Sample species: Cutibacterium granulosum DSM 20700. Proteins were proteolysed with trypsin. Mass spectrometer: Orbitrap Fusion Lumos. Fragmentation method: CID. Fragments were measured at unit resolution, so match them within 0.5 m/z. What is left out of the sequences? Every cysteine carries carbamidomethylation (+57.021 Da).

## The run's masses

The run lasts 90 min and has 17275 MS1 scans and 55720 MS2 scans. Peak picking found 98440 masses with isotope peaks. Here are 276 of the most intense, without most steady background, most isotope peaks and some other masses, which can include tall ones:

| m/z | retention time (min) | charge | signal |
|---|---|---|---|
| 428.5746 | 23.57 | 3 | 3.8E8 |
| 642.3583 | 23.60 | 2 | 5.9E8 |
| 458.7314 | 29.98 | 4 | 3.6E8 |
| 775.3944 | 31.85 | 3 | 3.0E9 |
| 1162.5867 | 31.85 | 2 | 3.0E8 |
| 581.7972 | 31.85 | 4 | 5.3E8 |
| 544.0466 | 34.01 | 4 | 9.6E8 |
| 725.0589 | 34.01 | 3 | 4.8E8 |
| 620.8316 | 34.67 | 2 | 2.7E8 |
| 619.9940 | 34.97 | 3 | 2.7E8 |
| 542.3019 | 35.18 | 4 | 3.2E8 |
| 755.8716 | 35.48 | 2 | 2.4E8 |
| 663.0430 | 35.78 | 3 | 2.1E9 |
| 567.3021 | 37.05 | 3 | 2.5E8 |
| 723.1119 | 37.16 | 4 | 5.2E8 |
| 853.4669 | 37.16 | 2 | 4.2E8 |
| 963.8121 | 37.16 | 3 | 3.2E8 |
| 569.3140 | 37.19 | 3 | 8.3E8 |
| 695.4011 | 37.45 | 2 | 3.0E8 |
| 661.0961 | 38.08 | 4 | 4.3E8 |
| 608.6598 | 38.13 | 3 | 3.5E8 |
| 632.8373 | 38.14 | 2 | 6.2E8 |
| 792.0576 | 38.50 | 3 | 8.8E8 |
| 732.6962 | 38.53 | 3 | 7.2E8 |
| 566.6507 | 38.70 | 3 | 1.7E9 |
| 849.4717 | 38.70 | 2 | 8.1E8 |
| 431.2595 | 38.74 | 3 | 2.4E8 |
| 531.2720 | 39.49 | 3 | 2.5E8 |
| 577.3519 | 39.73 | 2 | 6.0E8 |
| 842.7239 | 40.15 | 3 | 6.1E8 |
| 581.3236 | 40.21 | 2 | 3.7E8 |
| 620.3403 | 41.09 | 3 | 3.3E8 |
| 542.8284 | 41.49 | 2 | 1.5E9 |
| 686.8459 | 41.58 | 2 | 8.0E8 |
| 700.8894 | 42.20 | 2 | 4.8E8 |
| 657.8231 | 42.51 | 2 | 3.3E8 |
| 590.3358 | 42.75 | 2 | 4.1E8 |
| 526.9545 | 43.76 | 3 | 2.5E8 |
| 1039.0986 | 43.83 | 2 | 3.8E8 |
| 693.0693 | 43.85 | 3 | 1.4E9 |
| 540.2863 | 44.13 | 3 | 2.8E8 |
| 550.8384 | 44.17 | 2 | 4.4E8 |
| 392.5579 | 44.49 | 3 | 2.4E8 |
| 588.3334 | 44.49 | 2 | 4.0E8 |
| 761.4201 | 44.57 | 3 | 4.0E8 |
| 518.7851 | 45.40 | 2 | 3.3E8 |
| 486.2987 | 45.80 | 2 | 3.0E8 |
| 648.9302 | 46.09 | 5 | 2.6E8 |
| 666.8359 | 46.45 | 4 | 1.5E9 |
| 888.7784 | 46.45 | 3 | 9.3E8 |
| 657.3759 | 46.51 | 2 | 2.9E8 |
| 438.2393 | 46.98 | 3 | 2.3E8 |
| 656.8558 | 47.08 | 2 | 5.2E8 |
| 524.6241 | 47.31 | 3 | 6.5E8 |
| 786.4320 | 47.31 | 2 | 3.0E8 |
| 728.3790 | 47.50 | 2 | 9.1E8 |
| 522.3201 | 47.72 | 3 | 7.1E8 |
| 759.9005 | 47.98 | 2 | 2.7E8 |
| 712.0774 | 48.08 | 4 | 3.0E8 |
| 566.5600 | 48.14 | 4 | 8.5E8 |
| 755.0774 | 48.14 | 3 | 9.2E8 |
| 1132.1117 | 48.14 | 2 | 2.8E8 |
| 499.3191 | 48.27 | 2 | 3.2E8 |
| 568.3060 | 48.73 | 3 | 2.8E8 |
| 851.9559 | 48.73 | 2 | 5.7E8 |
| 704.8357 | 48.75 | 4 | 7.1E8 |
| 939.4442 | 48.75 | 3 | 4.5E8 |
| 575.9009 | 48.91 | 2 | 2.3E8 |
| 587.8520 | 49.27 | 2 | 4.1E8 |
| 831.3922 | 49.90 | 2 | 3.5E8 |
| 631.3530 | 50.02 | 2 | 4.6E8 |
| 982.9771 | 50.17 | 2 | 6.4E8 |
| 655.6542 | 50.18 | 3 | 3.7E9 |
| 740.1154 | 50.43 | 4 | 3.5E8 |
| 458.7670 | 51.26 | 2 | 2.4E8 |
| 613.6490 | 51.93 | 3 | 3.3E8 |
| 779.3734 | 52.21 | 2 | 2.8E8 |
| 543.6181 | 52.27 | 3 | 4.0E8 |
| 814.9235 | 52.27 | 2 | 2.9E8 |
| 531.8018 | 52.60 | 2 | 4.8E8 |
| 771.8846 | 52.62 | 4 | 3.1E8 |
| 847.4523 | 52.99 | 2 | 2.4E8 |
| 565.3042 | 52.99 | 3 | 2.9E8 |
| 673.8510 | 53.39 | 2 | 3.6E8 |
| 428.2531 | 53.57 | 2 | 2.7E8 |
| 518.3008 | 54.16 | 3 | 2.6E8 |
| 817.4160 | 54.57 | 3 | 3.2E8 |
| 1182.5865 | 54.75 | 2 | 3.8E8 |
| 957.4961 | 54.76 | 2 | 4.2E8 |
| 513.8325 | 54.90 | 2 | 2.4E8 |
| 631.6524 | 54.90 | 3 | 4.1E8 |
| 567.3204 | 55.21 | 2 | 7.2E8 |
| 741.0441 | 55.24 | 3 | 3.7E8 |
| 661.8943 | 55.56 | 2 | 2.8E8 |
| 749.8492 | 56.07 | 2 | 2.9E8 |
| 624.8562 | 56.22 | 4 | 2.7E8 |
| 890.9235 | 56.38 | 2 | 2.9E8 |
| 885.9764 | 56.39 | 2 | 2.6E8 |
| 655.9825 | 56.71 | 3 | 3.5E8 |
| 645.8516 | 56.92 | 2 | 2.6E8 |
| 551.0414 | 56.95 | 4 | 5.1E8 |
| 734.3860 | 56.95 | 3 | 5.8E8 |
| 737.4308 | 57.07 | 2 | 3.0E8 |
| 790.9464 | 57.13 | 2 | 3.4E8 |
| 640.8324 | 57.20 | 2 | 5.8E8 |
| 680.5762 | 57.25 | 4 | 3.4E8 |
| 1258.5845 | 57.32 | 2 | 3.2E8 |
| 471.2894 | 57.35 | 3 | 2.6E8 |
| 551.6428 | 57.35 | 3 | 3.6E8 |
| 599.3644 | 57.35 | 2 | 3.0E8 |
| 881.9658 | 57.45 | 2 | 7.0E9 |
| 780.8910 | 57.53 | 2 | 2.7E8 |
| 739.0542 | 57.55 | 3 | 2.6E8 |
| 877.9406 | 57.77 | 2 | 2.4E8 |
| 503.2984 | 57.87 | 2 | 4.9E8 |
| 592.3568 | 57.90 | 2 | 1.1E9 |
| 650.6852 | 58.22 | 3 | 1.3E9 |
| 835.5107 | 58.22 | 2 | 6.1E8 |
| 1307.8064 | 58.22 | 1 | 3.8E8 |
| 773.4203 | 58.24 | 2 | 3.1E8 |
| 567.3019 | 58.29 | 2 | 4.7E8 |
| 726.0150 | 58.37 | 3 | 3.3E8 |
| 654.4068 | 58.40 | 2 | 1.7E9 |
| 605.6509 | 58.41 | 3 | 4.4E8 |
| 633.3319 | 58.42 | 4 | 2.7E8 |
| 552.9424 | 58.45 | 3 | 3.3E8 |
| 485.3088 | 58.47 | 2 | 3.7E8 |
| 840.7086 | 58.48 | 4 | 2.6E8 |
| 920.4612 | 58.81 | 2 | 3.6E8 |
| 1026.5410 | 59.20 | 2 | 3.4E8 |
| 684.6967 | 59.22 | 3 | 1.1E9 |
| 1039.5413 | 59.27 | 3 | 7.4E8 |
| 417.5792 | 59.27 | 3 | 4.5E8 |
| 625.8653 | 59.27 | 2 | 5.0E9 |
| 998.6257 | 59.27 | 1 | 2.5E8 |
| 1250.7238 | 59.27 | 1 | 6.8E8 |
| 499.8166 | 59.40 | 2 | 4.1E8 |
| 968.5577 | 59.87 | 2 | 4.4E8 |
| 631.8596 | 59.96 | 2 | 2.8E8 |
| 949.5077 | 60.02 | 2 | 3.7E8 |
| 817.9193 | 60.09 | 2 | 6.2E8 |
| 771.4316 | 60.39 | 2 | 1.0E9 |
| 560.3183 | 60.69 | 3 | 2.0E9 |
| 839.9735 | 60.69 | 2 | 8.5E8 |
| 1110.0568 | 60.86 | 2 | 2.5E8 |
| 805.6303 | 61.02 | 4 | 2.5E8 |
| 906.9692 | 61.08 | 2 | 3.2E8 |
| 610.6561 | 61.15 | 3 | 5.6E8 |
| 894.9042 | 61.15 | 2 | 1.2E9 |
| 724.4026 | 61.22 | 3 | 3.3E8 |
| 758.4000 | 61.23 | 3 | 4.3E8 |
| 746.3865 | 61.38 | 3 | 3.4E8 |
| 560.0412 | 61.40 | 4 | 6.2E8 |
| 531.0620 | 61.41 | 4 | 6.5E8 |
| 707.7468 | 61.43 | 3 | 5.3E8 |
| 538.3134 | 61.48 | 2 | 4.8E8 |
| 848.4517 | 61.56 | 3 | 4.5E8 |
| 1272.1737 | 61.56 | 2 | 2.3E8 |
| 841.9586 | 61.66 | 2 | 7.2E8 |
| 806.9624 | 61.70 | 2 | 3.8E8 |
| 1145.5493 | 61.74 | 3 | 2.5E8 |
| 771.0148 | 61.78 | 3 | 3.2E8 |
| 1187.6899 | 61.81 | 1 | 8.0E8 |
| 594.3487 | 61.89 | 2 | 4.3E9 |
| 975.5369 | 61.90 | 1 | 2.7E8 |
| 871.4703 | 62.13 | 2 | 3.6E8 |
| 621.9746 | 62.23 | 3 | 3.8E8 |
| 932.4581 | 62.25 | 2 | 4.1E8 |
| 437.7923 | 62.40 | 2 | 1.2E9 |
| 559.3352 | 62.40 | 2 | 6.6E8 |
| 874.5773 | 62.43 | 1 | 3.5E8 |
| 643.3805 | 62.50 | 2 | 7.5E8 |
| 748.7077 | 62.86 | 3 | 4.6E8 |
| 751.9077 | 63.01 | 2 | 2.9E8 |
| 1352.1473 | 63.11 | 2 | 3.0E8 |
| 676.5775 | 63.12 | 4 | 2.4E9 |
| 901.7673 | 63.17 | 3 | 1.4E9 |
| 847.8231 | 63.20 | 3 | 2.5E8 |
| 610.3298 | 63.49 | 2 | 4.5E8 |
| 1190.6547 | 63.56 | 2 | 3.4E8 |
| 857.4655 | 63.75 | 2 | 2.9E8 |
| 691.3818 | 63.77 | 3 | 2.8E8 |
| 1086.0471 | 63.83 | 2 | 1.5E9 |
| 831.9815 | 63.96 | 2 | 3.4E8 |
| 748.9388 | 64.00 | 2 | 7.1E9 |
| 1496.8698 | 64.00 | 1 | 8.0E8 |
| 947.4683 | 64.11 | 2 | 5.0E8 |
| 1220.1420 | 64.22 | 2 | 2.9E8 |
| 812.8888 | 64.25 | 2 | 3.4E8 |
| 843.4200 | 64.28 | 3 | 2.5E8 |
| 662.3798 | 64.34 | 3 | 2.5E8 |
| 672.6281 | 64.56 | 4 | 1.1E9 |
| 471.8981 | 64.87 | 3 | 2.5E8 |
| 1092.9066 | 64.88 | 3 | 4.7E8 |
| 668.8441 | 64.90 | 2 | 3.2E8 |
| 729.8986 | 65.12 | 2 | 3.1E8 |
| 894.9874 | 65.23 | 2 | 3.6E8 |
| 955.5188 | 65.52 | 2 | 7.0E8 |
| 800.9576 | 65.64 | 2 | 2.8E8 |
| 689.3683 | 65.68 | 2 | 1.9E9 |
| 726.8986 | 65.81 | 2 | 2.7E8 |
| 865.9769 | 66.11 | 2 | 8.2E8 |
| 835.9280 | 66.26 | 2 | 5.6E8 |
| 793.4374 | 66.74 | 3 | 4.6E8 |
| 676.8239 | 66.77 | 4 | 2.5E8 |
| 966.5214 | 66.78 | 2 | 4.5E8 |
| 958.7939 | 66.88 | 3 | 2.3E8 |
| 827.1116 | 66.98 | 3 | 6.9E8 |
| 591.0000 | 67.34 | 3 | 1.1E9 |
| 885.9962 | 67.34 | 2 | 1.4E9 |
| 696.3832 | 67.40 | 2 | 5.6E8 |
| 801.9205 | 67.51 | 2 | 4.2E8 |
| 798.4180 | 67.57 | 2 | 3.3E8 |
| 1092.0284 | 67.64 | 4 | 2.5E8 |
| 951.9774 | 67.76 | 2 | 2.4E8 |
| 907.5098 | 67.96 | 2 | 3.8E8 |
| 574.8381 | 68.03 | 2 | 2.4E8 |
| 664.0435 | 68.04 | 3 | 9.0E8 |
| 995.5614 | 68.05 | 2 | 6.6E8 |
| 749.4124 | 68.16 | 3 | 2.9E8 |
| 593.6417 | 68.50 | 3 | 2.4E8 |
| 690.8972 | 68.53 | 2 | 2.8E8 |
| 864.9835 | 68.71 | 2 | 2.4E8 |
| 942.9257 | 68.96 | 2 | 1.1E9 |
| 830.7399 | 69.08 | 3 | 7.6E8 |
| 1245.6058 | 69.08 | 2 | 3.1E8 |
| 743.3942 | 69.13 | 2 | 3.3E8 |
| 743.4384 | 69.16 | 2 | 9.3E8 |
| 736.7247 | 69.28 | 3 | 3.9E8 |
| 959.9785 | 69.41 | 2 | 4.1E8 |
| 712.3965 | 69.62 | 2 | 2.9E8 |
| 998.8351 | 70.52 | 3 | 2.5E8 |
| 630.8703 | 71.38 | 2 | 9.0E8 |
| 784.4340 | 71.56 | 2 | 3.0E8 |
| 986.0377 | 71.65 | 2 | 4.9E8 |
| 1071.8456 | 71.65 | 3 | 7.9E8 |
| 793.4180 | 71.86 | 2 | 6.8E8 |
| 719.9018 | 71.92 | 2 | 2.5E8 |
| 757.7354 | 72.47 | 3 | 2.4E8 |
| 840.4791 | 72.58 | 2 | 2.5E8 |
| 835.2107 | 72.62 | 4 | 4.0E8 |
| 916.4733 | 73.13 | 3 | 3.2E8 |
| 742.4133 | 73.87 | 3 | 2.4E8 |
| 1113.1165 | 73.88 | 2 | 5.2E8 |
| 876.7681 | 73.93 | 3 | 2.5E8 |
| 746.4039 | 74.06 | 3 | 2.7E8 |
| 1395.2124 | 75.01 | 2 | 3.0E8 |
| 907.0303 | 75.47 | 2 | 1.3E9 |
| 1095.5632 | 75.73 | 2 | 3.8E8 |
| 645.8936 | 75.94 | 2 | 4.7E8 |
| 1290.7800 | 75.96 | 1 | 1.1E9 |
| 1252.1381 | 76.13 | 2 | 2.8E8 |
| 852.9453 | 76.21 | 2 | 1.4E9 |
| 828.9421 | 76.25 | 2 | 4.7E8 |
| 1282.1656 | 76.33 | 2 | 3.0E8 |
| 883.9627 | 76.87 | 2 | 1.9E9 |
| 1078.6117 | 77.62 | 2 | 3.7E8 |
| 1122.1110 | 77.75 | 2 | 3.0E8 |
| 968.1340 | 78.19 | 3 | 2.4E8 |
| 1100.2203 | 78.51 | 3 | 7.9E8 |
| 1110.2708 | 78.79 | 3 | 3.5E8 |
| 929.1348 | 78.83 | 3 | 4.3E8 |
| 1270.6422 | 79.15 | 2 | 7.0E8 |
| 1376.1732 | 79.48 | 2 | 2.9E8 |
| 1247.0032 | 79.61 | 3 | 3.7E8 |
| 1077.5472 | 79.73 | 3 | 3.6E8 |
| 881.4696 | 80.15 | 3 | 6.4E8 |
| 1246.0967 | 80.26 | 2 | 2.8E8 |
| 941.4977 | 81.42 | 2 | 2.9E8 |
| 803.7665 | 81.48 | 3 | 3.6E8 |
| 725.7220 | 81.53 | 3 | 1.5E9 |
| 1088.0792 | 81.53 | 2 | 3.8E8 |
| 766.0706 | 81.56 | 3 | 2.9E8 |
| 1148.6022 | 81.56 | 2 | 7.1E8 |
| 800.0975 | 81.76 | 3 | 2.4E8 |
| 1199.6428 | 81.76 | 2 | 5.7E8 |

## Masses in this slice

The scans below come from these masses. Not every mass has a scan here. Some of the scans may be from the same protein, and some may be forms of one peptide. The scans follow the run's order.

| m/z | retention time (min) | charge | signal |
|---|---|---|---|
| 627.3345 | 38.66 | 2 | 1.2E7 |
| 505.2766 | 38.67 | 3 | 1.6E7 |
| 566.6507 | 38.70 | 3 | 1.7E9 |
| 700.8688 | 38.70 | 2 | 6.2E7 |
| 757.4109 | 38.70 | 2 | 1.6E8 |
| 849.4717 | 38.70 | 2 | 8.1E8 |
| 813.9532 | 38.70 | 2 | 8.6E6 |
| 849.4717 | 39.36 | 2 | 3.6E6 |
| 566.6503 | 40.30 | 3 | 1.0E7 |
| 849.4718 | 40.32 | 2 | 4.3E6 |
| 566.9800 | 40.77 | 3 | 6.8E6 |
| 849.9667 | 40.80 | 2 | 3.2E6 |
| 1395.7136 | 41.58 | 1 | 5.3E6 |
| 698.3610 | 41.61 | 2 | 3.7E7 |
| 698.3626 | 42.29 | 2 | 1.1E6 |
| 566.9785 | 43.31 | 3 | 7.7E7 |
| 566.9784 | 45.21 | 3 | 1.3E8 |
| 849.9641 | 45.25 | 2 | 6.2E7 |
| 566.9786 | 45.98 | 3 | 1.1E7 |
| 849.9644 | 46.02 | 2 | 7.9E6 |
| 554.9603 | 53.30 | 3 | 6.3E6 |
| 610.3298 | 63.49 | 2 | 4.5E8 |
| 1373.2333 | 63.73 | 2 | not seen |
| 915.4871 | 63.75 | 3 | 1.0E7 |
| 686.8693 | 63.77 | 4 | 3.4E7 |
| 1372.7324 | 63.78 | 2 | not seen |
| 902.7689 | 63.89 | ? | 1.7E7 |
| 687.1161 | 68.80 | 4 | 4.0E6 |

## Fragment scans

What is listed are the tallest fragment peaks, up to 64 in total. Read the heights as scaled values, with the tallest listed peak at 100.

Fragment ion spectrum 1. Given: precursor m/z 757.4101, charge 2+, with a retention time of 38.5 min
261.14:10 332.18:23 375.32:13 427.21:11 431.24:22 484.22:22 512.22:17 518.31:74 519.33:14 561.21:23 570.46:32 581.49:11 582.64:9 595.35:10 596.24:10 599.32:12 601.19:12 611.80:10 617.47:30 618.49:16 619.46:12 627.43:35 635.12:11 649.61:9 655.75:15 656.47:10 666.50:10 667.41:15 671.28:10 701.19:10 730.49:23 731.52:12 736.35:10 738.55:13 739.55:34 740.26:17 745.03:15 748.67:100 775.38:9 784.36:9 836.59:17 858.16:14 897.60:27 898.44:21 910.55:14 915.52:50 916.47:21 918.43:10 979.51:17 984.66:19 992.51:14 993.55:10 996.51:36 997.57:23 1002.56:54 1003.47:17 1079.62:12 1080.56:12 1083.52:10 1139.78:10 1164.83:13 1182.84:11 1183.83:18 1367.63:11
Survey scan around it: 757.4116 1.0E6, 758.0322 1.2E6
Fragment matches: b2 = 261.14, y3 = 332.18, b3 = 375.32, y4 = 431.24, a4 = 484.22, b4 = 512.22, y5 = 518.31, y5 isotope = 519.33, y11++ = 570.46, b5 = 599.32, y6 = 617.47, y6 isotope = 618.49, y12++ = 627.43, y7 = 730.49, y7 isotope = 731.52, precursor-H2O++ = 748.67, b7 = 784.36, b8 or y9-H2O = 897.60, y9 = 915.52, y9 isotope = 916.47, b9-NH3 = 979.51, b9 = 996.51, b9 isotope = 997.57, y10 = 1002.56, y10 isotope = 1003.47, b10 = 1083.52, b13 = 1367.63
Proposed sequence: IFNHSGQIVSVGQK
Assignment confidence: very high

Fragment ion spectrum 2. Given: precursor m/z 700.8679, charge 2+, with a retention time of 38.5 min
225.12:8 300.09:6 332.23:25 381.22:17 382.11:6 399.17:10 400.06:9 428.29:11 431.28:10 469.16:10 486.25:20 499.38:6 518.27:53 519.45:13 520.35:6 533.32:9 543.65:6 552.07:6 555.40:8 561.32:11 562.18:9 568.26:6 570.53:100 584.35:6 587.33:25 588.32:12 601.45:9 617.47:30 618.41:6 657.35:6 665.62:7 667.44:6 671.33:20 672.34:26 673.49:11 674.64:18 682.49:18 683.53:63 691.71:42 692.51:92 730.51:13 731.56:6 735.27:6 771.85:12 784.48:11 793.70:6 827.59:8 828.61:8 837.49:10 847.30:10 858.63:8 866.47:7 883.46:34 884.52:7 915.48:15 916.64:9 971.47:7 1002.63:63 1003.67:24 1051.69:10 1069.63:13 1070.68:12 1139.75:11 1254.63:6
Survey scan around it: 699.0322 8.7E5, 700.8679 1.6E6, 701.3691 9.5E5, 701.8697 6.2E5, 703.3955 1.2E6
Against scan 1, the neutral mass is about 113.08 Da lighter. The two peak together, so the shorter may have broken off the longer in the ion source. The peaks in common include scan 1's y3, y4, y5, y6, y7, y9, y10 and y11++. Moved by the same mass: that scan's b4 to 399.17 (b3 here), b5 to 486.25 (b4 here), b7 to 671.33 (b6 here), b9 to 883.46 (b8 here), b13 to 1254.63 (b12 here).
Fragment matches: y3 = 332.23, b3-H2O = 381.22, b3 = 399.17, y4 = 431.28, b4-NH3 = 469.16, b4 = 486.25, y5 = 518.27, y5 isotope = 519.45, y11-H2O++ = 561.32, y11++ = 570.53, y6 = 617.47, y6 isotope = 618.41, b6 = 671.33, precursor-H2O++ = 691.71, y7 = 730.51, y7 isotope = 731.56, b7 = 784.48, y8 = 858.63, b8-NH3 = 866.47, b8 = 883.46, b8 isotope = 884.52, y9 = 915.48, y9 isotope = 916.64, y10 = 1002.63, y10 isotope = 1003.67, b10 = 1069.63, y11 = 1139.75, b12 = 1254.63
Proposed sequence: FNHSGQIVSVGQK
Assignment confidence: very high

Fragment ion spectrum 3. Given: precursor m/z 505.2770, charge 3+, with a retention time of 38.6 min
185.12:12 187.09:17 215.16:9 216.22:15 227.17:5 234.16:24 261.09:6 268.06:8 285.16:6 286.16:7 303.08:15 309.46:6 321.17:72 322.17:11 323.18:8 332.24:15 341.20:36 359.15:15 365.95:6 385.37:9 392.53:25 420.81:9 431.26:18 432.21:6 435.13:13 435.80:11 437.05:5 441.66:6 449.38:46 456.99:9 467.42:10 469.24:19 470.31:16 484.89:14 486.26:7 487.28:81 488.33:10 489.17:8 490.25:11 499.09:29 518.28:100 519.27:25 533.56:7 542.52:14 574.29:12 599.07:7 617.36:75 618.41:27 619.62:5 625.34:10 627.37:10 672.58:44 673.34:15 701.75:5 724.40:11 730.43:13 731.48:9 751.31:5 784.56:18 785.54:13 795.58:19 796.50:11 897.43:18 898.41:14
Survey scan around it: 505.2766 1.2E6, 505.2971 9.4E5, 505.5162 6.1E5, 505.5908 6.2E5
Same neutral mass as scan 1, at another charge and at about the same time. Recurring here: that scan's b2, y3, y4, y5, y6, y7 and y12++.
Fragment matches: y4++ = 216.22, b2 = 261.09, y3 = 332.24, y7++ = 365.95, y4 = 431.26, y4 isotope = 432.21, b8++ = 449.38, y5 = 518.28, y5 isotope = 519.27, b10++ = 542.52, y6 = 617.36, y6 isotope = 618.41, y12++ = 627.37, y7 = 730.43, b8 = 897.43
Proposed sequence: IFNHSGQIVSVGQK
Assignment confidence: very high

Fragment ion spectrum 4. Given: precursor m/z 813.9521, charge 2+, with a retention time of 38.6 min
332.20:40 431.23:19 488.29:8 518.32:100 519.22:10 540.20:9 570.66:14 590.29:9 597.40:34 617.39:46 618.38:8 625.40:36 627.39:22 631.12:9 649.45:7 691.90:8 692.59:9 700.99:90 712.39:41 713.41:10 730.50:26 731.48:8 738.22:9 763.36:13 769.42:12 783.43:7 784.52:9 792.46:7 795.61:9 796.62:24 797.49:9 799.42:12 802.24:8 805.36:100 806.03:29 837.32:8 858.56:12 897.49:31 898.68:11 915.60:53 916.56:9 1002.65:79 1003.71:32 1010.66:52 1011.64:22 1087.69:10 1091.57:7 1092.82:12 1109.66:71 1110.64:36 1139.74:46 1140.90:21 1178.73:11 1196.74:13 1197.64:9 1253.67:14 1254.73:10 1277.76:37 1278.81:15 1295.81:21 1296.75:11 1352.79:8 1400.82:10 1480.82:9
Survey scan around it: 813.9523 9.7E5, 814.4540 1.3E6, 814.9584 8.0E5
Relative to scan 3, this peptide measures about 113.08 Da heavier. The two peak together, so the shorter may have broken off the longer in the ion source. Shared peaks include scan 3's y3, y4, y5, y6, y7 and y12++. Moved by the same mass: scan 3's b8 to 1010.66 (b9 here).
Fragment matches: y3 = 332.20, y4 = 431.23, b4 = 488.29, y5 = 518.32, y5 isotope = 519.22, a5 = 597.40, y6 = 617.39, y6 isotope = 618.38, b5 = 625.40, y12++ = 627.39, y13++ = 700.99, b6 = 712.39, b6 isotope = 713.41, y7 = 730.50, y7 isotope = 731.48, b7 = 769.42, precursor-H2O++ = 805.36, y8 = 858.56, b8 = 897.49, b8 isotope = 898.68, y9 = 915.60, y9 isotope = 916.56, y10 = 1002.65, y10 isotope = 1003.71, b9 = 1010.66, b9 isotope = 1011.64, b10-H2O = 1091.57, b10 = 1109.66, b10 isotope = 1110.64, y11 = 1139.74, y11 isotope = 1140.90, b11-H2O = 1178.73, b11 = 1196.74, b11 isotope = 1197.64, y12 = 1253.67, y12 isotope = 1254.73, b12-H2O = 1277.76, b12-H2O isotope = 1278.81, b12 = 1295.81, b12 isotope = 1296.75, b13 = 1352.79, y13 = 1400.82, b14 = 1480.82
Proposed sequence: IIFNHSGQIVSVGQK
Assignment confidence: very high

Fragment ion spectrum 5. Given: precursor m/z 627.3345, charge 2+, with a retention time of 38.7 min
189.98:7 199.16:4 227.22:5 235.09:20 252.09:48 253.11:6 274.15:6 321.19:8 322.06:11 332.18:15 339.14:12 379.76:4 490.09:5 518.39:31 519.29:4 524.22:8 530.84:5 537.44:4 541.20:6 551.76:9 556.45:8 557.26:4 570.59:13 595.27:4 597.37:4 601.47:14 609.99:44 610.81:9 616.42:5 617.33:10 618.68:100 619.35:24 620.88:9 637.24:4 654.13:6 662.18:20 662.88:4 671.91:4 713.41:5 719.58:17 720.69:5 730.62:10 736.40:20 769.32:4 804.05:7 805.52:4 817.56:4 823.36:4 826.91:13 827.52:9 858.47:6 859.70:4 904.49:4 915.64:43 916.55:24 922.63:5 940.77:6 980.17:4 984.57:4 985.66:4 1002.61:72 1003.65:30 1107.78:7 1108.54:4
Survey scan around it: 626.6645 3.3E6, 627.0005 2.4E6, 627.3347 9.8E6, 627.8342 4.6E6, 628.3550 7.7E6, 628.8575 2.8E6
Compared with scan 2, the neutral mass is about 147.07 Da lighter. Shared peaks include that scan's y3, y5, y6, y7, y8, y9, y10 and y11++. Moved by the same mass: scan 2's b3 to 252.09 (b2 here), b4 to 339.14 (b3 here), b6 to 524.22 (b5 here), b7 to 637.24 (b6 here), b8 to 736.40 (b7 here).
Fragment matches: b2-NH3 = 235.09, b2 = 252.09, b3-H2O = 321.19, b3-NH3 = 322.06, y3 = 332.18, b3 = 339.14, y5 = 518.39, y5 isotope = 519.29, b5 = 524.22, y11++ = 570.59, y6 = 617.33, precursor-H2O++ = 618.68, b6-H2O = 619.35, b6 = 637.24, y7-NH3 = 713.41, y7 = 730.62, b7 = 736.40, b8-H2O = 805.52, b8 = 823.36, y8 = 858.47, b9-H2O = 904.49, y9 = 915.64, y9 isotope = 916.55, b9 = 922.63, y10-H2O = 984.57, y10 = 1002.61, y10 isotope = 1003.65
Proposed sequence: NHSGQIVSVGQK
Assignment confidence: very high

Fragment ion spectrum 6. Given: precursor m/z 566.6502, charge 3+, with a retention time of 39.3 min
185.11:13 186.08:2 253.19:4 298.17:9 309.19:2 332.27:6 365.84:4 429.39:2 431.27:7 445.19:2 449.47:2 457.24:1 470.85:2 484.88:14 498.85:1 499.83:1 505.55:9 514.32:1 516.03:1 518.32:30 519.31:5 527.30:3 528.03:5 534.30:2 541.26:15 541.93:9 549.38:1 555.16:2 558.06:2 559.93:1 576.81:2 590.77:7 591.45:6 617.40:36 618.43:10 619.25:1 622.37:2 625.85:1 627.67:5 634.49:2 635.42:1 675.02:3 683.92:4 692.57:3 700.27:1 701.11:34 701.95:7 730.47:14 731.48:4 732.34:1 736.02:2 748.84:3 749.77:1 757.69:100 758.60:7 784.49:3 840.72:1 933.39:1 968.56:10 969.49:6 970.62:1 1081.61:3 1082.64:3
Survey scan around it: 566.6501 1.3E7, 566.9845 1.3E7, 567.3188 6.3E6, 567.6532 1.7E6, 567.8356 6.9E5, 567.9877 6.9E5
Compared with scan 4, this peptide measures about 71.04 Da heavier. The two peak together, so the shorter may have broken off the longer in the ion source. Recurring here: that scan's y3, y4, y5, y6, y7 and y13++. Moved by the same mass: that scan's b8 to 968.56 (b9 here), b9 to 1081.61 (b10 here).
Fragment matches: b2 = 185.11, b3 = 298.17, y3 = 332.27, y7++ = 365.84, y4 = 431.27, b4 = 445.19, b9++ = 484.88, y14+++ = 505.55, y5 = 518.32, y5 isotope = 519.31, b10++ or b5-H2O = 541.26, b11++ = 590.77, y6 = 617.40, y6 isotope = 618.43, b13-H2O++ = 675.02, b13++ = 683.92, y13++ = 701.11, y7 = 730.47, y7 isotope = 731.48, y14++ = 757.69, b9 = 968.56, b9 isotope = 969.49, b10 = 1081.61
Proposed sequence: AIIFNHSGQIVSVGQK
Assignment confidence: very high

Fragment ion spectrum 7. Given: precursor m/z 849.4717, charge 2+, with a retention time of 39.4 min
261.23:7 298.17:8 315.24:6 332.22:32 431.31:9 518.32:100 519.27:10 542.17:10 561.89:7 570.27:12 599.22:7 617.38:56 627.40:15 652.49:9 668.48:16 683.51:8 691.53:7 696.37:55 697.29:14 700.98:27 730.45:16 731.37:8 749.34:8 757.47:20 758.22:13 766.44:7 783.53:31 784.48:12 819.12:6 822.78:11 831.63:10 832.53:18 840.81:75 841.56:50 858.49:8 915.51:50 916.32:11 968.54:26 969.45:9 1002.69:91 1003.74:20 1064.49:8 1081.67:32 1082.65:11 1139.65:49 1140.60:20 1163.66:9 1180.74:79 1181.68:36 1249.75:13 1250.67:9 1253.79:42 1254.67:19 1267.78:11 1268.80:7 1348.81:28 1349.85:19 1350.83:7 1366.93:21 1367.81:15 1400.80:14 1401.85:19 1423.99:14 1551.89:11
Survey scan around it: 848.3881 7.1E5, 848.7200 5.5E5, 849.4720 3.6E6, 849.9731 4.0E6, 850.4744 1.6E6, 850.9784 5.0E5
The same neutral mass as scan 6, in a different charge state and at about the same time. Shared peaks include scan 6's b10, y3, y4, y5, y6, y7, y13++ and y14++.
Fragment matches: b3 = 298.17, y3-NH3 = 315.24, y3 = 332.22, y4 = 431.31, y5 = 518.32, y5 isotope = 519.27, b5-NH3 = 542.17, y11++ = 570.27, y6 = 617.38, y12++ = 627.40, a6 = 668.48, b6 = 696.37, b6 isotope = 697.29, y13++ = 700.98, y7 = 730.45, y7 isotope = 731.37, y14++ = 757.47, b7-NH3 = 766.44, b7 = 783.53, b7 isotope = 784.48, precursor-H2O++ = 840.81, y8 = 858.49, y9 = 915.51, y9 isotope = 916.32, b9 = 968.54, b9 isotope = 969.45, y10 = 1002.69, y10 isotope = 1003.74, b10-NH3 = 1064.49, b10 = 1081.67, b10 isotope = 1082.65, y11 = 1139.65, y11 isotope = 1140.60, b11-NH3 = 1163.66, b11 = 1180.74, b11 isotope = 1181.68, b12-H2O = 1249.75, y12 = 1253.79, y12 isotope = 1254.67, b12 = 1267.78, b12 isotope = 1268.80, b13-H2O = 1348.81, b13 = 1366.93, b13 isotope = 1367.81, y13 = 1400.80, b14 = 1423.99, b15 = 1551.89
Proposed sequence: AIIFNHSGQIVSVGQK
Assignment confidence: very high

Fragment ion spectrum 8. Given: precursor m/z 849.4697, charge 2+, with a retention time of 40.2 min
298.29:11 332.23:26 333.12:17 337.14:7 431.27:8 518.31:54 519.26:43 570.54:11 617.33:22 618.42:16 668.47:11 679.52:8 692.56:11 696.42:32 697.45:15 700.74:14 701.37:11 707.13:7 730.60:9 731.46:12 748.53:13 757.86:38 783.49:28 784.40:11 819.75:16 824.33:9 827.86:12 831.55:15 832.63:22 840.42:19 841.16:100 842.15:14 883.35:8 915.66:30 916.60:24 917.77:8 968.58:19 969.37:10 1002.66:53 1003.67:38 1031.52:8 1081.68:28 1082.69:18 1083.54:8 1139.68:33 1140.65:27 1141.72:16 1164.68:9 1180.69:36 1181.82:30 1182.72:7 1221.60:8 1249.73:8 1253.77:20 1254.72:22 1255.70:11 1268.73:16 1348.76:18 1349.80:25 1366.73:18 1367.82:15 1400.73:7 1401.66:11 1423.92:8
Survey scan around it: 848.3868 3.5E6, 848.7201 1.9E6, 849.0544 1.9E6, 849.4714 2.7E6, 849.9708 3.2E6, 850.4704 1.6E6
The same neutral mass as scan 6, at another charge. Shared peaks include scan 6's b9, b10, y3, y4, y5, y6, y7 and y14++.
Fragment matches: b3 = 298.29, y3 = 332.23, y4 = 431.27, y5 = 518.31, y11++ = 570.54, y6 = 617.33, a6 = 668.47, b6-NH3 = 679.52, b6 = 696.42, b6 isotope = 697.45, y7 = 730.60, y14++ = 757.86, b7 = 783.49, b7 isotope = 784.40, y9 = 915.66, b9 = 968.58, y10 = 1002.66, y10 isotope = 1003.67, b10 = 1081.68, b10 isotope = 1082.69, y11 = 1139.68, y11 isotope = 1140.65, b11 = 1180.69, b11 isotope = 1181.82, b12-H2O = 1249.73, y12 = 1253.77, b13-H2O = 1348.76, b13-NH3 = 1349.80, b13 = 1366.73, b13 isotope = 1367.82, y13 = 1400.73, b14 = 1423.92
Proposed sequence: AIIFNHSGQIVSVGQK
Assignment confidence: very high

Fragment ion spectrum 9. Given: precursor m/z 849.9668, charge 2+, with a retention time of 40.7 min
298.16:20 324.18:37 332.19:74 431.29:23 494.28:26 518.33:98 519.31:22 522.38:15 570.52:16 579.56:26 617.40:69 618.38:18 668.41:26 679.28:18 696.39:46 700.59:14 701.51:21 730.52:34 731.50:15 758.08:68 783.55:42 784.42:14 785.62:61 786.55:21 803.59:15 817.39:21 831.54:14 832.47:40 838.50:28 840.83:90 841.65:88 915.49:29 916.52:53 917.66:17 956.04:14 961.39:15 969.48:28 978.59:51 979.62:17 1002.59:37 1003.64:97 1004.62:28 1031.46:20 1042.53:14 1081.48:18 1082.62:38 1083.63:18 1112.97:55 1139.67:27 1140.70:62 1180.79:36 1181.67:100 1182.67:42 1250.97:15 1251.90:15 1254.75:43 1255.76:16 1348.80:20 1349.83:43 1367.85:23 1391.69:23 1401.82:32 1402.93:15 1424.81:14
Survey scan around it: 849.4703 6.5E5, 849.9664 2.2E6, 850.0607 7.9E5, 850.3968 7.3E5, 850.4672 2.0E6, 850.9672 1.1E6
Relative to scan 7, this peptide measures about 0.99 Da heavier. Shared peaks include that scan's b3, b6, b7, y3, y4, y5, y6 and y7.
Fragment matches: b3 = 298.16, y3 = 332.19, y4 = 431.29, y5 = 518.33, y5 isotope = 519.31, y6 = 617.40, y6 isotope = 618.38, a6 = 668.41, b6 = 696.39, y13++ = 701.51, y7 = 730.52, y7 isotope = 731.50, y14++ = 758.08, b7 = 783.55, b7 isotope = 784.42, precursor-H2O++ = 840.83, y9 = 916.52, y9 isotope = 917.66, b9 = 969.48, y10 = 1003.64, y10 isotope = 1004.62, b10 = 1082.62, b10 isotope = 1083.63, y11 = 1140.70, b11 = 1181.67, b11 isotope = 1182.67, y12 = 1254.75, y12 isotope = 1255.76, b13-H2O = 1349.83, b13 = 1367.85, y13 = 1401.82, y13 isotope = 1402.93, b14 = 1424.81
Proposed sequence: AIIFNHSGQ(deam)IVSVGQK
Assignment confidence: high
Not ruled out: AIIFN(deam)HSGQIVSVGQK - very low
Same sequence; the site is what is uncertain.

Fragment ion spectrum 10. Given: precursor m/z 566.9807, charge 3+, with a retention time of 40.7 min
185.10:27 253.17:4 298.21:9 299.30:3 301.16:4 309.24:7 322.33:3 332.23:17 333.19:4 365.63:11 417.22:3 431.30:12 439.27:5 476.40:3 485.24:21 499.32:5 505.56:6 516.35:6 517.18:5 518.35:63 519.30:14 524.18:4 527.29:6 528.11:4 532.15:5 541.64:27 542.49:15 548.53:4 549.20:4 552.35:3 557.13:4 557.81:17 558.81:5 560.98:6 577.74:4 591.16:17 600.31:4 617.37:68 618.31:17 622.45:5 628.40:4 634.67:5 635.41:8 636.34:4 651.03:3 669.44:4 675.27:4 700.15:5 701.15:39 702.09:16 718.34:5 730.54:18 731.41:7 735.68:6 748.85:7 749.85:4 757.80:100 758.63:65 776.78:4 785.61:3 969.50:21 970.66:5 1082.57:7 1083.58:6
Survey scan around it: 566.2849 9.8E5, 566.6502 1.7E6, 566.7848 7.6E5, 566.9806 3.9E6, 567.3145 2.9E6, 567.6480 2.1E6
Same neutral mass as scan 9, at another charge and at about the same time. A modification may sit on another residue here, which would move the fragments between the two sites. The peaks in common include scan 9's b10, y3, y4, y5, y6, y7, y13++ and y14++.
Fragment matches: b2 = 185.10, b3 = 298.21, y6++ = 309.24, y3 = 332.23, y7++ = 365.63, y4 = 431.30, b9++ = 485.24, y5 = 518.35, y5 isotope = 519.30, b10++ = 541.64, b11++ = 591.16, y6-NH3 = 600.31, y6 = 617.37, y6 isotope = 618.31, y13++ = 701.15, y7 = 730.54, y7 isotope = 731.41, y14++ = 757.80, b9 = 969.50, b9 isotope = 970.66, b10 = 1082.57, b10 isotope = 1083.58
Proposed sequence: AIIFN(deam)HSGQIVSVGQK
Assignment confidence: low
Not ruled out: AIIFNHSGQ(deam)IVSVGQK - low
Same sequence; the site is what is uncertain.

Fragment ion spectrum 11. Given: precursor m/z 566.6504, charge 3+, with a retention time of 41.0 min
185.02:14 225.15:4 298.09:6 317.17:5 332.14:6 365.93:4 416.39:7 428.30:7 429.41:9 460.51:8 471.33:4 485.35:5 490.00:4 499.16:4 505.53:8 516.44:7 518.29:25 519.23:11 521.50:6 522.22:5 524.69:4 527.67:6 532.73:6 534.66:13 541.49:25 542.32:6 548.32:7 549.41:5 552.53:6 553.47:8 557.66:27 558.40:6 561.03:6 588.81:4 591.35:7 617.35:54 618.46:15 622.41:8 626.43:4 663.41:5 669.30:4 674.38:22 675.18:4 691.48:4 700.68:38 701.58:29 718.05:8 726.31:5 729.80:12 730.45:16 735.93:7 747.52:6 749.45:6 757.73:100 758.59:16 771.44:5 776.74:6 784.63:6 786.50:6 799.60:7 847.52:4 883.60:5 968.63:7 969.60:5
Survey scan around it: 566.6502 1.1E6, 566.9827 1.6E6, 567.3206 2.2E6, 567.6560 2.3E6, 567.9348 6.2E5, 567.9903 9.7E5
Same neutral mass as scan 7, in a different charge state, but 2 min later. Shared peaks include that scan's b9, y3, y5, y6, y7, y13++ and y14++.
Fragment matches: b2 = 185.02, y3 = 332.14, y5 = 518.29, y5 isotope = 519.23, b10++ = 541.49, y6 = 617.35, y6 isotope = 618.46, y13++ = 700.68, y7 = 730.45, y14++ = 757.73, b9 = 968.63, b9 isotope = 969.60
Proposed sequence: AIIFNHSGQIVSVGQK
Assignment confidence: very high

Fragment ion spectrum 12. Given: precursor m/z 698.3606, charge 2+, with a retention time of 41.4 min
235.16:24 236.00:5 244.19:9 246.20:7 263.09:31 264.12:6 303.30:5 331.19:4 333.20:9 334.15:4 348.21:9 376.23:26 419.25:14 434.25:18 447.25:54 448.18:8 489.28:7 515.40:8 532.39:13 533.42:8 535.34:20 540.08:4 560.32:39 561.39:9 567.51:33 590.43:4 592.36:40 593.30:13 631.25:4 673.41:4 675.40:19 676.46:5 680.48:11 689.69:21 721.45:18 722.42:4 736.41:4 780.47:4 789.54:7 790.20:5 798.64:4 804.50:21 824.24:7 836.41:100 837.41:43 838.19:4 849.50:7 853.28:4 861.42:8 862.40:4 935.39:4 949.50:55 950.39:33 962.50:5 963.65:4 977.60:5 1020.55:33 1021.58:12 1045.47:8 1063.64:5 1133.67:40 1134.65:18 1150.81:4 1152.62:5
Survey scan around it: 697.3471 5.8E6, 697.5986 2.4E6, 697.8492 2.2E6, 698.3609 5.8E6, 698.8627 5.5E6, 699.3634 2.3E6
Fragment matches: a2 = 235.16, y2 = 246.20, b2 = 263.09, y3 = 333.20, a3 = 348.21, b3 = 376.23, y4 = 434.25, b4 = 447.25, b4 isotope = 448.18, a5 = 532.39, y5 = 535.34, b5 = 560.32, b5 isotope = 561.39, y11++ = 567.51, y6 = 592.36, y6 isotope = 593.30, b6 = 675.40, b6 isotope = 676.46, precursor-H2O++ = 689.69, y7 = 721.45, y7 isotope = 722.42, b7 = 804.50, y8 = 836.41, y8 isotope = 837.41, b8 = 861.42, b8 isotope = 862.40, y9 = 949.50, y9 isotope = 950.39, b9 = 962.50, y10 = 1020.55, y10 isotope = 1021.58, b10-H2O = 1045.47, b10 = 1063.64, y11 = 1133.67, y11 isotope = 1134.65
Proposed sequence: YVLAIDEGTTSAR
Assignment confidence: very high

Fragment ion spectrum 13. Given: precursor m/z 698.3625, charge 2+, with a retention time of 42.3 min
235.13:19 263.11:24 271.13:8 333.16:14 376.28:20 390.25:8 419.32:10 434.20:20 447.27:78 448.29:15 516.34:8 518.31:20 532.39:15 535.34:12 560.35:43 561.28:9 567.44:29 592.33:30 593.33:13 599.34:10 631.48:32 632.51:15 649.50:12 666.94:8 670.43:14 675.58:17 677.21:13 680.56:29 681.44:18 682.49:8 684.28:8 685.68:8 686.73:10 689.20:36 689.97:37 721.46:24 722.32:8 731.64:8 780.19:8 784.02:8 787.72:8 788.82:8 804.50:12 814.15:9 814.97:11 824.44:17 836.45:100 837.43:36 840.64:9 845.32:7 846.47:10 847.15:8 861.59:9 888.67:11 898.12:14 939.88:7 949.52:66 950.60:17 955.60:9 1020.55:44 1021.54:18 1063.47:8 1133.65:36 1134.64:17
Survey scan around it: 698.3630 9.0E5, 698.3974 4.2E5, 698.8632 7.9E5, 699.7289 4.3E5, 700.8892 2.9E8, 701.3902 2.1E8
Same precursor as scan 12. The peaks in common include that scan's y5, y6, y7, y8, y9, y10, y11 and y11++.
Fragment matches: a2 = 235.13, b2 = 263.11, y3 = 333.16, b3 = 376.28, a4 = 419.32, y4 = 434.20, b4 = 447.27, b4 isotope = 448.29, y5-NH3 = 518.31, a5 = 532.39, y5 = 535.34, b5 = 560.35, b5 isotope = 561.28, y11++ = 567.44, y6 = 592.33, y6 isotope = 593.33, precursor-H2O++ = 689.20, y7 = 721.46, y7 isotope = 722.32, b7 = 804.50, y8 = 836.45, y8 isotope = 837.43, b8 = 861.59, y9 = 949.52, y9 isotope = 950.60, y10 = 1020.55, y10 isotope = 1021.54, b10 = 1063.47, y11 = 1133.65, y11 isotope = 1134.64
Proposed sequence: YVLAIDEGTTSAR
Assignment confidence: very high

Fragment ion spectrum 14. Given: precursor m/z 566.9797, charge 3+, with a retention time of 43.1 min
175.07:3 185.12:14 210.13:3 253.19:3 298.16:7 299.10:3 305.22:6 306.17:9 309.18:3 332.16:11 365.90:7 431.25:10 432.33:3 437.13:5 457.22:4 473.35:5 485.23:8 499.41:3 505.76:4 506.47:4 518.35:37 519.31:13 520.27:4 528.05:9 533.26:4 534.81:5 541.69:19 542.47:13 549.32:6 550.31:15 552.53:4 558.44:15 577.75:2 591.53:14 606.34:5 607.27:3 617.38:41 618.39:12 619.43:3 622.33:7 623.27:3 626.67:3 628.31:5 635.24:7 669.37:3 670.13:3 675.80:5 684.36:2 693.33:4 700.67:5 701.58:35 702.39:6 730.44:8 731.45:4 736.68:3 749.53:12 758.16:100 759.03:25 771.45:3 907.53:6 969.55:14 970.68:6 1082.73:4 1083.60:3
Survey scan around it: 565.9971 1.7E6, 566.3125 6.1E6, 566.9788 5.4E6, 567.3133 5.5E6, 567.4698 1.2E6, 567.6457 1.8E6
Fragment matches: b2 = 185.12, b3 = 298.16, y6++ = 309.18, y3 = 332.16, y4 = 431.25, y4 isotope = 432.33, b9++ = 485.23, y5 = 518.35, y5 isotope = 519.31, b10++ = 541.69, b11++ = 591.53, y6 = 617.38, y6 isotope = 618.39, a6 = 669.37, b13++ = 684.36, y13++ = 701.58, y7 = 730.44, y7 isotope = 731.45, y14++ = 758.16, b9 = 969.55, b9 isotope = 970.68
Proposed sequence: AIIFN(deam)HSGQIVSVGQK
Assignment confidence: low
Not ruled out: AIIFNHSGQ(deam)IVSVGQK - low
Same sequence; the site is what is uncertain.

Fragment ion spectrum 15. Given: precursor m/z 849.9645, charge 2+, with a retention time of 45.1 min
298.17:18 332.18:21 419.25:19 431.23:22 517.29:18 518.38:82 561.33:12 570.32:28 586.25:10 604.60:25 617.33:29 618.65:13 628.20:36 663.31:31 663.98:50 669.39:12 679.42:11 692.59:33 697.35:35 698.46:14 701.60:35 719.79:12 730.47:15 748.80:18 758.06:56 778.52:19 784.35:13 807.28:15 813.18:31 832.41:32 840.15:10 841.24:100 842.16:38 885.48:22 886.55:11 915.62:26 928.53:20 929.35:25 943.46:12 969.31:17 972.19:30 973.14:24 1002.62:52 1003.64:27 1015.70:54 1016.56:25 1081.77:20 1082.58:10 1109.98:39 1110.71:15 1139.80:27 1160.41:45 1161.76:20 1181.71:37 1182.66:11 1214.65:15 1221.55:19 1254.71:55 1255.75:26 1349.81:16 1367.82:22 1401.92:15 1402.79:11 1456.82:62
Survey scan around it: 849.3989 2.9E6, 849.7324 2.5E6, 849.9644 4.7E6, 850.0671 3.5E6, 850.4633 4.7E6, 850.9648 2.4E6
Same precursor as scan 9, but 4 min later. A modification may sit on another residue here, which would move the fragments between the two sites. The peaks in common include that scan's y4, y5, y6, y7, y12, y13, y13++ and y14++.
Fragment matches: b3 = 298.17, y3 = 332.18, y4 = 431.23, y5 = 518.38, y11++ = 570.32, y6 = 617.33, y12++ = 628.20, a6 = 669.39, b6-H2O = 679.42, b6 = 697.35, b6 isotope = 698.46, y13++ = 701.60, y7 = 730.47, y14++ = 758.06, b7 = 784.35, precursor-H2O++ = 841.24, y9 = 915.62, y10 = 1002.62, y10 isotope = 1003.64, y11 = 1139.80, b11 = 1181.71, b11 isotope = 1182.66, y12 = 1254.71, y12 isotope = 1255.75, b13-H2O = 1349.81, b13 = 1367.82, y13 = 1401.92, y13 isotope = 1402.79
Proposed sequence: AIIFN(deam)HSGQIVSVGQK
Assignment confidence: very high

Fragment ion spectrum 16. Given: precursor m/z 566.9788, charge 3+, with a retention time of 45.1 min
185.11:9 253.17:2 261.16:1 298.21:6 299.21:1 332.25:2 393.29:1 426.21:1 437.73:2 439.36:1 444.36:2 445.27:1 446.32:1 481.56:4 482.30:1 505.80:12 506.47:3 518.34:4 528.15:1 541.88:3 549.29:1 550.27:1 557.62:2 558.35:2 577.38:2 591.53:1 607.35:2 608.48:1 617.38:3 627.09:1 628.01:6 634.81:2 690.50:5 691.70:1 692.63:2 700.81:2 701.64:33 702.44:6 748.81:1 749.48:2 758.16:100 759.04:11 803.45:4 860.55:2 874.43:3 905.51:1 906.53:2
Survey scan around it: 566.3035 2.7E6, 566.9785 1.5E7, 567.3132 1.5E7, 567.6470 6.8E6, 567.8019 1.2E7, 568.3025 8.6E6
The same neutral mass as scan 15, at another charge and at about the same time. Recurring here: that scan's b3, y3, y5, y6, y12++, y13++ and y14++.
Fragment matches: b2 = 185.11, b3 = 298.21, y3 = 332.25, y14+++ = 505.80, y5 = 518.34, b10++ = 541.88, y6 = 617.38, y12++ = 628.01, y13++ = 701.64, y14++ = 758.16
Proposed sequence: AIIFN(deam)HSGQIVSVGQK
Assignment confidence: low
Not ruled out: AIIFNHSGQ(deam)IVSVGQK - very low
Same sequence; the site is what is uncertain.

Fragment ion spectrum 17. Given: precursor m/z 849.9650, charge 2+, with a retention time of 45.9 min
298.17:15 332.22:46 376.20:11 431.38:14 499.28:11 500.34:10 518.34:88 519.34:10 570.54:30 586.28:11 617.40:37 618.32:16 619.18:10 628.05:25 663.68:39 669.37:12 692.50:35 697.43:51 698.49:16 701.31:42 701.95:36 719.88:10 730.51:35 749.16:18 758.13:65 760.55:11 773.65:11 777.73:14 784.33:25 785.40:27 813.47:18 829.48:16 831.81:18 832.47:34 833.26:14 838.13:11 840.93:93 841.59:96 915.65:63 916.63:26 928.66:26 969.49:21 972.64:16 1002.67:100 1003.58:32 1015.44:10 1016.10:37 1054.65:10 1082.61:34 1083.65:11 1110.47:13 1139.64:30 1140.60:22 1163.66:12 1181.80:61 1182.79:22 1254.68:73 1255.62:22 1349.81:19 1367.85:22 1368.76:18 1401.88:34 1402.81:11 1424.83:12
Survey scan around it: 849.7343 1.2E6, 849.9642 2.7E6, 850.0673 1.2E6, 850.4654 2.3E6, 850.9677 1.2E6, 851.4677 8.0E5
The same precursor as scan 15. The peaks in common include that scan's y10, y11, y11++, y12, y12++, y13, y13++ and y14++.
Fragment matches: b3 = 298.17, y3 = 332.22, y4 = 431.38, y5 = 518.34, y5 isotope = 519.34, y11++ = 570.54, y6 = 617.40, y6 isotope = 618.32, y12++ = 628.05, a6 = 669.37, b6 = 697.43, b6 isotope = 698.49, y13++ = 701.31, y7 = 730.51, y14++ = 758.13, b7 = 784.33, a8 = 813.47, precursor-H2O++ = 840.93, y9 = 915.65, y9 isotope = 916.63, b9 = 969.49, y10 = 1002.67, y10 isotope = 1003.58, a10 = 1054.65, b10 = 1082.61, b10 isotope = 1083.65, y11 = 1139.64, y11 isotope = 1140.60, b11-H2O = 1163.66, b11 = 1181.80, b11 isotope = 1182.79, y12 = 1254.68, y12 isotope = 1255.62, b13-H2O = 1349.81, b13 = 1367.85, b13 isotope = 1368.76, y13 = 1401.88, y13 isotope = 1402.81, b14 = 1424.83
Proposed sequence: AIIFN(deam)HSGQIVSVGQK
Assignment confidence: high

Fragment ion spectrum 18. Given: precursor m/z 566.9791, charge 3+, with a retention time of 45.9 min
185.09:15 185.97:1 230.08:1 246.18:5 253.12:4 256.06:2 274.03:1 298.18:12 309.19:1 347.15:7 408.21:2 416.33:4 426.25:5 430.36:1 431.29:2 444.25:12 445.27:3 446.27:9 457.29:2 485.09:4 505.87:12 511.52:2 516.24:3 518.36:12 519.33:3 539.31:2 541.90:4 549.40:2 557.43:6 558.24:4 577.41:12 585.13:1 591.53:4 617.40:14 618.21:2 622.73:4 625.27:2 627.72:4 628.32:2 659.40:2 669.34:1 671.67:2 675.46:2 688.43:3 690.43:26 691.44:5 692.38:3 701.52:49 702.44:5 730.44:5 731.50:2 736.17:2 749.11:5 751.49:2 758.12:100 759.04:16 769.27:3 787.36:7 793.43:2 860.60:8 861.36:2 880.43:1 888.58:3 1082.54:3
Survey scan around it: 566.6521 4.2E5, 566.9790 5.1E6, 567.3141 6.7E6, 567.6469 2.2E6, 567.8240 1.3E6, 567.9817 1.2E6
The same neutral mass as scan 17, in a different charge state and at about the same time. A modification may sit on another residue here, which would move the fragments between the two sites. Shared peaks include scan 17's b3, b10, y4, y5, y6, y7, y13++ and y14++.
Fragment matches: b2 = 185.09, b3 = 298.18, y4 = 431.29, y14+++ = 505.87, y5 = 518.36, y5 isotope = 519.33, b10++ = 541.90, b11++ = 591.53, y6 = 617.40, y6 isotope = 618.21, y13++ = 701.52, y7 = 730.44, y7 isotope = 731.50, y14++ = 758.12, b10 = 1082.54
Proposed sequence: AIIFNHSGQ(deam)IVSVGQK
Assignment confidence: low
Not ruled out: AIIFN(deam)HSGQIVSVGQK - low
Same sequence; the site is what is uncertain.

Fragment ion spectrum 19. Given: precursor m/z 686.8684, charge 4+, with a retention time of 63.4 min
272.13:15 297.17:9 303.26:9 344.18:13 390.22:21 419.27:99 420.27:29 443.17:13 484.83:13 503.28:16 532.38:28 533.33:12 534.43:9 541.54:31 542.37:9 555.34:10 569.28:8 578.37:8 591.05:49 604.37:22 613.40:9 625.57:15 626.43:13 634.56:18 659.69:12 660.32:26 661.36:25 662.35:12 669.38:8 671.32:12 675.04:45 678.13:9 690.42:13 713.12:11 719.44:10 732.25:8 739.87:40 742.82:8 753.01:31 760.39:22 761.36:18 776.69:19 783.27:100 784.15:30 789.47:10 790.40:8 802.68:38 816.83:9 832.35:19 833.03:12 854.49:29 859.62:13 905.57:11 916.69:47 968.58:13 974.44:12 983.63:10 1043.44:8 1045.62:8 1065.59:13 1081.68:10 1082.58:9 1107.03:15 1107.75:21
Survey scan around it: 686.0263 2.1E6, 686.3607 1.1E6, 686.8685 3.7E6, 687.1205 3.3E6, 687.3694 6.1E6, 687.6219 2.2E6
Against scan 6, this peptide measures about 1046.52 Da heavier. The peaks in common include that scan's b9, b9++, b10 and b11++.
Fragment matches: y2 = 272.13, y3 = 419.27, y3 isotope = 420.27, b9++ = 484.83, y4 = 532.38, y4 isotope = 533.33, b10++ = 541.54, b11++ = 591.05, b12++ = 634.56, y5 = 660.32, b13-H2O++ = 675.04, y12++ = 739.87, b15++ = 776.69, b7 or y13++ = 783.27, y6 = 789.47, y14++ = 832.35, b9 = 968.58, y8 = 1065.59, b10 = 1081.68, b10 isotope = 1082.58, b20++ = 1107.03
Proposed sequence: AIIFNHSGQIVSVGQKEFEQIFPR
Assignment confidence: very high

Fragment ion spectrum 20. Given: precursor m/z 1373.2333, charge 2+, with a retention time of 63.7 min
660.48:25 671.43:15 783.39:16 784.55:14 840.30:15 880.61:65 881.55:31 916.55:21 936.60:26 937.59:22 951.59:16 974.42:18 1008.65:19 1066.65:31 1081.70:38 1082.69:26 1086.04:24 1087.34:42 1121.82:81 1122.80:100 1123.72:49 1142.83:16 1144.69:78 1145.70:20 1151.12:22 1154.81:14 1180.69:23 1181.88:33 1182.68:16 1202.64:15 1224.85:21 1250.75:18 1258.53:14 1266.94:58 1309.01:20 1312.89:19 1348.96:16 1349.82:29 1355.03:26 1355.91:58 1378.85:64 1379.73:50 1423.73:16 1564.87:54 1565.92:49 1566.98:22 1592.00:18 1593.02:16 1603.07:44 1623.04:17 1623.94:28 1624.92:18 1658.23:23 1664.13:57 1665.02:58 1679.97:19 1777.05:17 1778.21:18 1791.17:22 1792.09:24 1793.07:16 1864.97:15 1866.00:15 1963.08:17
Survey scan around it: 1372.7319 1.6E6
Fragment matches: b7 or y13++ = 783.39, y7 = 937.59, b9-NH3 = 951.59, y8 = 1066.65, b10 = 1081.70, b10 isotope = 1082.69, y20++ = 1151.12, b11 = 1180.69, y21++ = 1224.85, b12-NH3 = 1250.75, b13-NH3 = 1349.82, b14 = 1423.73, y13 = 1565.92, y13 isotope = 1566.98, y14 = 1665.02, b16 = 1679.97, y17 = 1963.08
Proposed sequence: AIIFNHSGQIVSVGQKEFEQ(deam)IFPR
Assignment confidence: very low

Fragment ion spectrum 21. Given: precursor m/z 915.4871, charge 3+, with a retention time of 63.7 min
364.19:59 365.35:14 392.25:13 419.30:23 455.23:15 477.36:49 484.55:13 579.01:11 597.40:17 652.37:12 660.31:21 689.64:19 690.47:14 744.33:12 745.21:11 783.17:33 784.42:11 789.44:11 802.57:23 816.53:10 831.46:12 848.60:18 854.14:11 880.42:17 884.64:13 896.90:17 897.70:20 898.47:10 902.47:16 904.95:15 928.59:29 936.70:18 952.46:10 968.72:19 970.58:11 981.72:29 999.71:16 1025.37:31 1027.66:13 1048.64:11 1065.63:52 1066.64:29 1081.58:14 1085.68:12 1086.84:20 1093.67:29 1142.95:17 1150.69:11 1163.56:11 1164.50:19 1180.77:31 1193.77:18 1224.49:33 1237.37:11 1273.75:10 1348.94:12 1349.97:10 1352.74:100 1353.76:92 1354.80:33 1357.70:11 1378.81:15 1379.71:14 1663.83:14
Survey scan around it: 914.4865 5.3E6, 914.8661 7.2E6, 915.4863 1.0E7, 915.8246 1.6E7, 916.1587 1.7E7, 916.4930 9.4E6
Same neutral mass as scan 19, at another charge and at about the same time. Shared peaks include that scan's b9, b10, y3, y5, y6 and y8.
Fragment matches: b7++ = 392.25, y3 = 419.30, y9++ = 597.40, y5 = 660.31, y13++ = 783.17, y6 = 789.44, b17++ = 904.95, y7 = 936.70, b9 = 968.72, y17++ = 981.72, y18++ = 1025.37, y8-NH3 = 1048.64, y8 = 1065.63, y8 isotope = 1066.64, b10 = 1081.58, y19++ = 1093.67, y20++ = 1150.69, b21++ or b11-NH3 = 1163.56, b11 = 1180.77, y9 = 1193.77, y21++ = 1224.49, b22++ = 1237.37, y11 = 1378.81, y11 isotope = 1379.71, y14 = 1663.83
Proposed sequence: AIIFNHSGQIVSVGQKEFEQIFPR
Assignment confidence: very high

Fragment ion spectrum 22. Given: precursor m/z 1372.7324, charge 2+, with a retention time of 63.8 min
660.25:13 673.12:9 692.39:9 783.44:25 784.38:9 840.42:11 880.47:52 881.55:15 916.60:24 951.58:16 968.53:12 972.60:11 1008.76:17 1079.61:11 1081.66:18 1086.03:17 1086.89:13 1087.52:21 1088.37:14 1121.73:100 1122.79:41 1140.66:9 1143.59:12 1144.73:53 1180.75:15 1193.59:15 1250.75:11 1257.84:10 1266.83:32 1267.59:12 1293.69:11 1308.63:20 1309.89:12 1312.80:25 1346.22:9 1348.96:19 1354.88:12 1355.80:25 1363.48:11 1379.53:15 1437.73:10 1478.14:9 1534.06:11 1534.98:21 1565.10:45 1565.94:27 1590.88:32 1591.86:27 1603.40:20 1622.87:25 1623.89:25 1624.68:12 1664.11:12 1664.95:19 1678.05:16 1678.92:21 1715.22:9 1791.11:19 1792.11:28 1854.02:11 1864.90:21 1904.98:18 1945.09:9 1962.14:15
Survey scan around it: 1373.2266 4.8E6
The same neutral mass as scan 19, at another charge and at about the same time. Shared peaks include scan 19's b9, b10 and y5.
Fragment matches: y5 = 660.25, b7 = 783.44, b7 isotope = 784.38, b8 = 840.42, b9-NH3 = 951.58, b9 = 968.53, b10 = 1081.66, b11 = 1180.75, y9 = 1193.59, b12-NH3 = 1250.75, y13 = 1565.10, y13 isotope = 1565.94, y14 = 1664.11, y16 = 1904.98, y17-NH3 = 1945.09, y17 = 1962.14
Proposed sequence: AIIFNHSGQIVSVGQKEFEQIFPR
Assignment confidence: high

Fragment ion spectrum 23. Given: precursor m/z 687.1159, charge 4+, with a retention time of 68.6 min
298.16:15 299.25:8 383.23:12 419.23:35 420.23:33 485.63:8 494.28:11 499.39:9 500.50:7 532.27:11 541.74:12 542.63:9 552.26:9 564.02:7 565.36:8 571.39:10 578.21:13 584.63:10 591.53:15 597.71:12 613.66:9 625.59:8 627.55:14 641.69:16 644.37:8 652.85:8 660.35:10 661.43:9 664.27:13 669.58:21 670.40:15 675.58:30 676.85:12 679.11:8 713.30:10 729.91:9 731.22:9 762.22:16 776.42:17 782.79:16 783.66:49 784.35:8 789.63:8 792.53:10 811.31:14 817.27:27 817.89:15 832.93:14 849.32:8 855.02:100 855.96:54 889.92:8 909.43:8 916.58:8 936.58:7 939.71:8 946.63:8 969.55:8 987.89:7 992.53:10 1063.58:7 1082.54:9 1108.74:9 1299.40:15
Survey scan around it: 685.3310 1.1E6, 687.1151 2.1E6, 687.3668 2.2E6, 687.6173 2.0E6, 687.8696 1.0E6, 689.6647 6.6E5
Compared with scan 19, this peptide measures about 0.99 Da heavier. Recurring here: that scan's b10++, b11++, y3, y4, y5 and y6.
Fragment matches: b3 = 298.16, y3 = 419.23, y4 = 532.27, b10++ = 541.74, b11++ = 591.53, y5 = 660.35, b13-H2O++ = 675.58, b14++ = 713.30, y13++ = 782.79, b7 = 784.35, y6 = 789.63, y7 = 936.58, b9 = 969.55, b10 = 1082.54
Proposed sequence: AIIFN(deam)HSGQIVSVGQKEFEQIFPR
Assignment confidence: moderate
Not ruled out: AIIFNHSGQ(deam)IVSVGQKEFEQIFPR - very low
Same sequence; the site is what is uncertain.

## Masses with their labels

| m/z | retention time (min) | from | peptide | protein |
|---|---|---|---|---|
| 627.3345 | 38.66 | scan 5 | NHSGQIVSVGQK | glpK |
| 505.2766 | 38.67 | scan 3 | IFNHSGQIVSVGQK | glpK |
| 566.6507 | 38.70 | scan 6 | AIIFNHSGQIVSVGQK | glpK |
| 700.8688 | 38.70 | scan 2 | FNHSGQIVSVGQK | glpK |
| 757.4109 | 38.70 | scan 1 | IFNHSGQIVSVGQK | glpK |
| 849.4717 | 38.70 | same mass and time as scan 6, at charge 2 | AIIFNHSGQIVSVGQK | glpK |
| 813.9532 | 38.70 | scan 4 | IIFNHSGQIVSVGQK | glpK |
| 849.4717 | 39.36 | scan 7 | AIIFNHSGQIVSVGQK | glpK |
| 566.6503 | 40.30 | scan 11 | AIIFNHSGQIVSVGQK | glpK |
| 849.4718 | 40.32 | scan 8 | AIIFNHSGQIVSVGQK | glpK |
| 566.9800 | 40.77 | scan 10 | AIIFN(deam)HSGQIVSVGQK (site uncertain) | glpK |
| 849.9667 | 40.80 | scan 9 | AIIFNHSGQ(deam)IVSVGQK (site uncertain) | glpK |
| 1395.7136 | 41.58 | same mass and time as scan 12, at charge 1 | YVLAIDEGTTSAR | glpK |
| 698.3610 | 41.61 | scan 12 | YVLAIDEGTTSAR | glpK |
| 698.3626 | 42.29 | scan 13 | YVLAIDEGTTSAR | glpK |
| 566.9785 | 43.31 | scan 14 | AIIFN(deam)HSGQIVSVGQK (site uncertain) | glpK |
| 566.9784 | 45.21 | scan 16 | AIIFN(deam)HSGQIVSVGQK (site uncertain) | glpK |
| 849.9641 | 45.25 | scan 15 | AIIFN(deam)HSGQIVSVGQK | glpK |
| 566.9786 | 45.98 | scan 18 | AIIFNHSGQ(deam)IVSVGQK (site uncertain) | glpK |
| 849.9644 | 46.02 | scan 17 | AIIFN(deam)HSGQIVSVGQK | glpK |
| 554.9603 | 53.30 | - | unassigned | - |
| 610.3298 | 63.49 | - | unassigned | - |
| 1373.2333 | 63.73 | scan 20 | AIIFNHSGQIVSVGQKEFEQ(deam)IFPR (only a guess) | glpK, if the peptide is right |
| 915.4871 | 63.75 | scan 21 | AIIFNHSGQIVSVGQKEFEQIFPR | glpK |
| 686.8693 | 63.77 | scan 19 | AIIFNHSGQIVSVGQKEFEQIFPR | glpK |
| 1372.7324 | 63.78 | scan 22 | AIIFNHSGQIVSVGQKEFEQIFPR | glpK |
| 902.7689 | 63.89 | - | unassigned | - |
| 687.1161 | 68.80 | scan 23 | AIIFN(deam)HSGQIVSVGQKEFEQIFPR (site uncertain) | glpK |

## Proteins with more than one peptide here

- Scans 1, 2, 3, 4, 5, 6, 7, 8, 9, 10, 11, 12, 13, 14, 15, 16, 17, 18, 19, 21, 22 and 23: 7 peptides of Glycerol kinase (glpK, A0A9X5LUC9). These scans cover residues 6-42 of its 507 residues. Scan 20 may belong here too.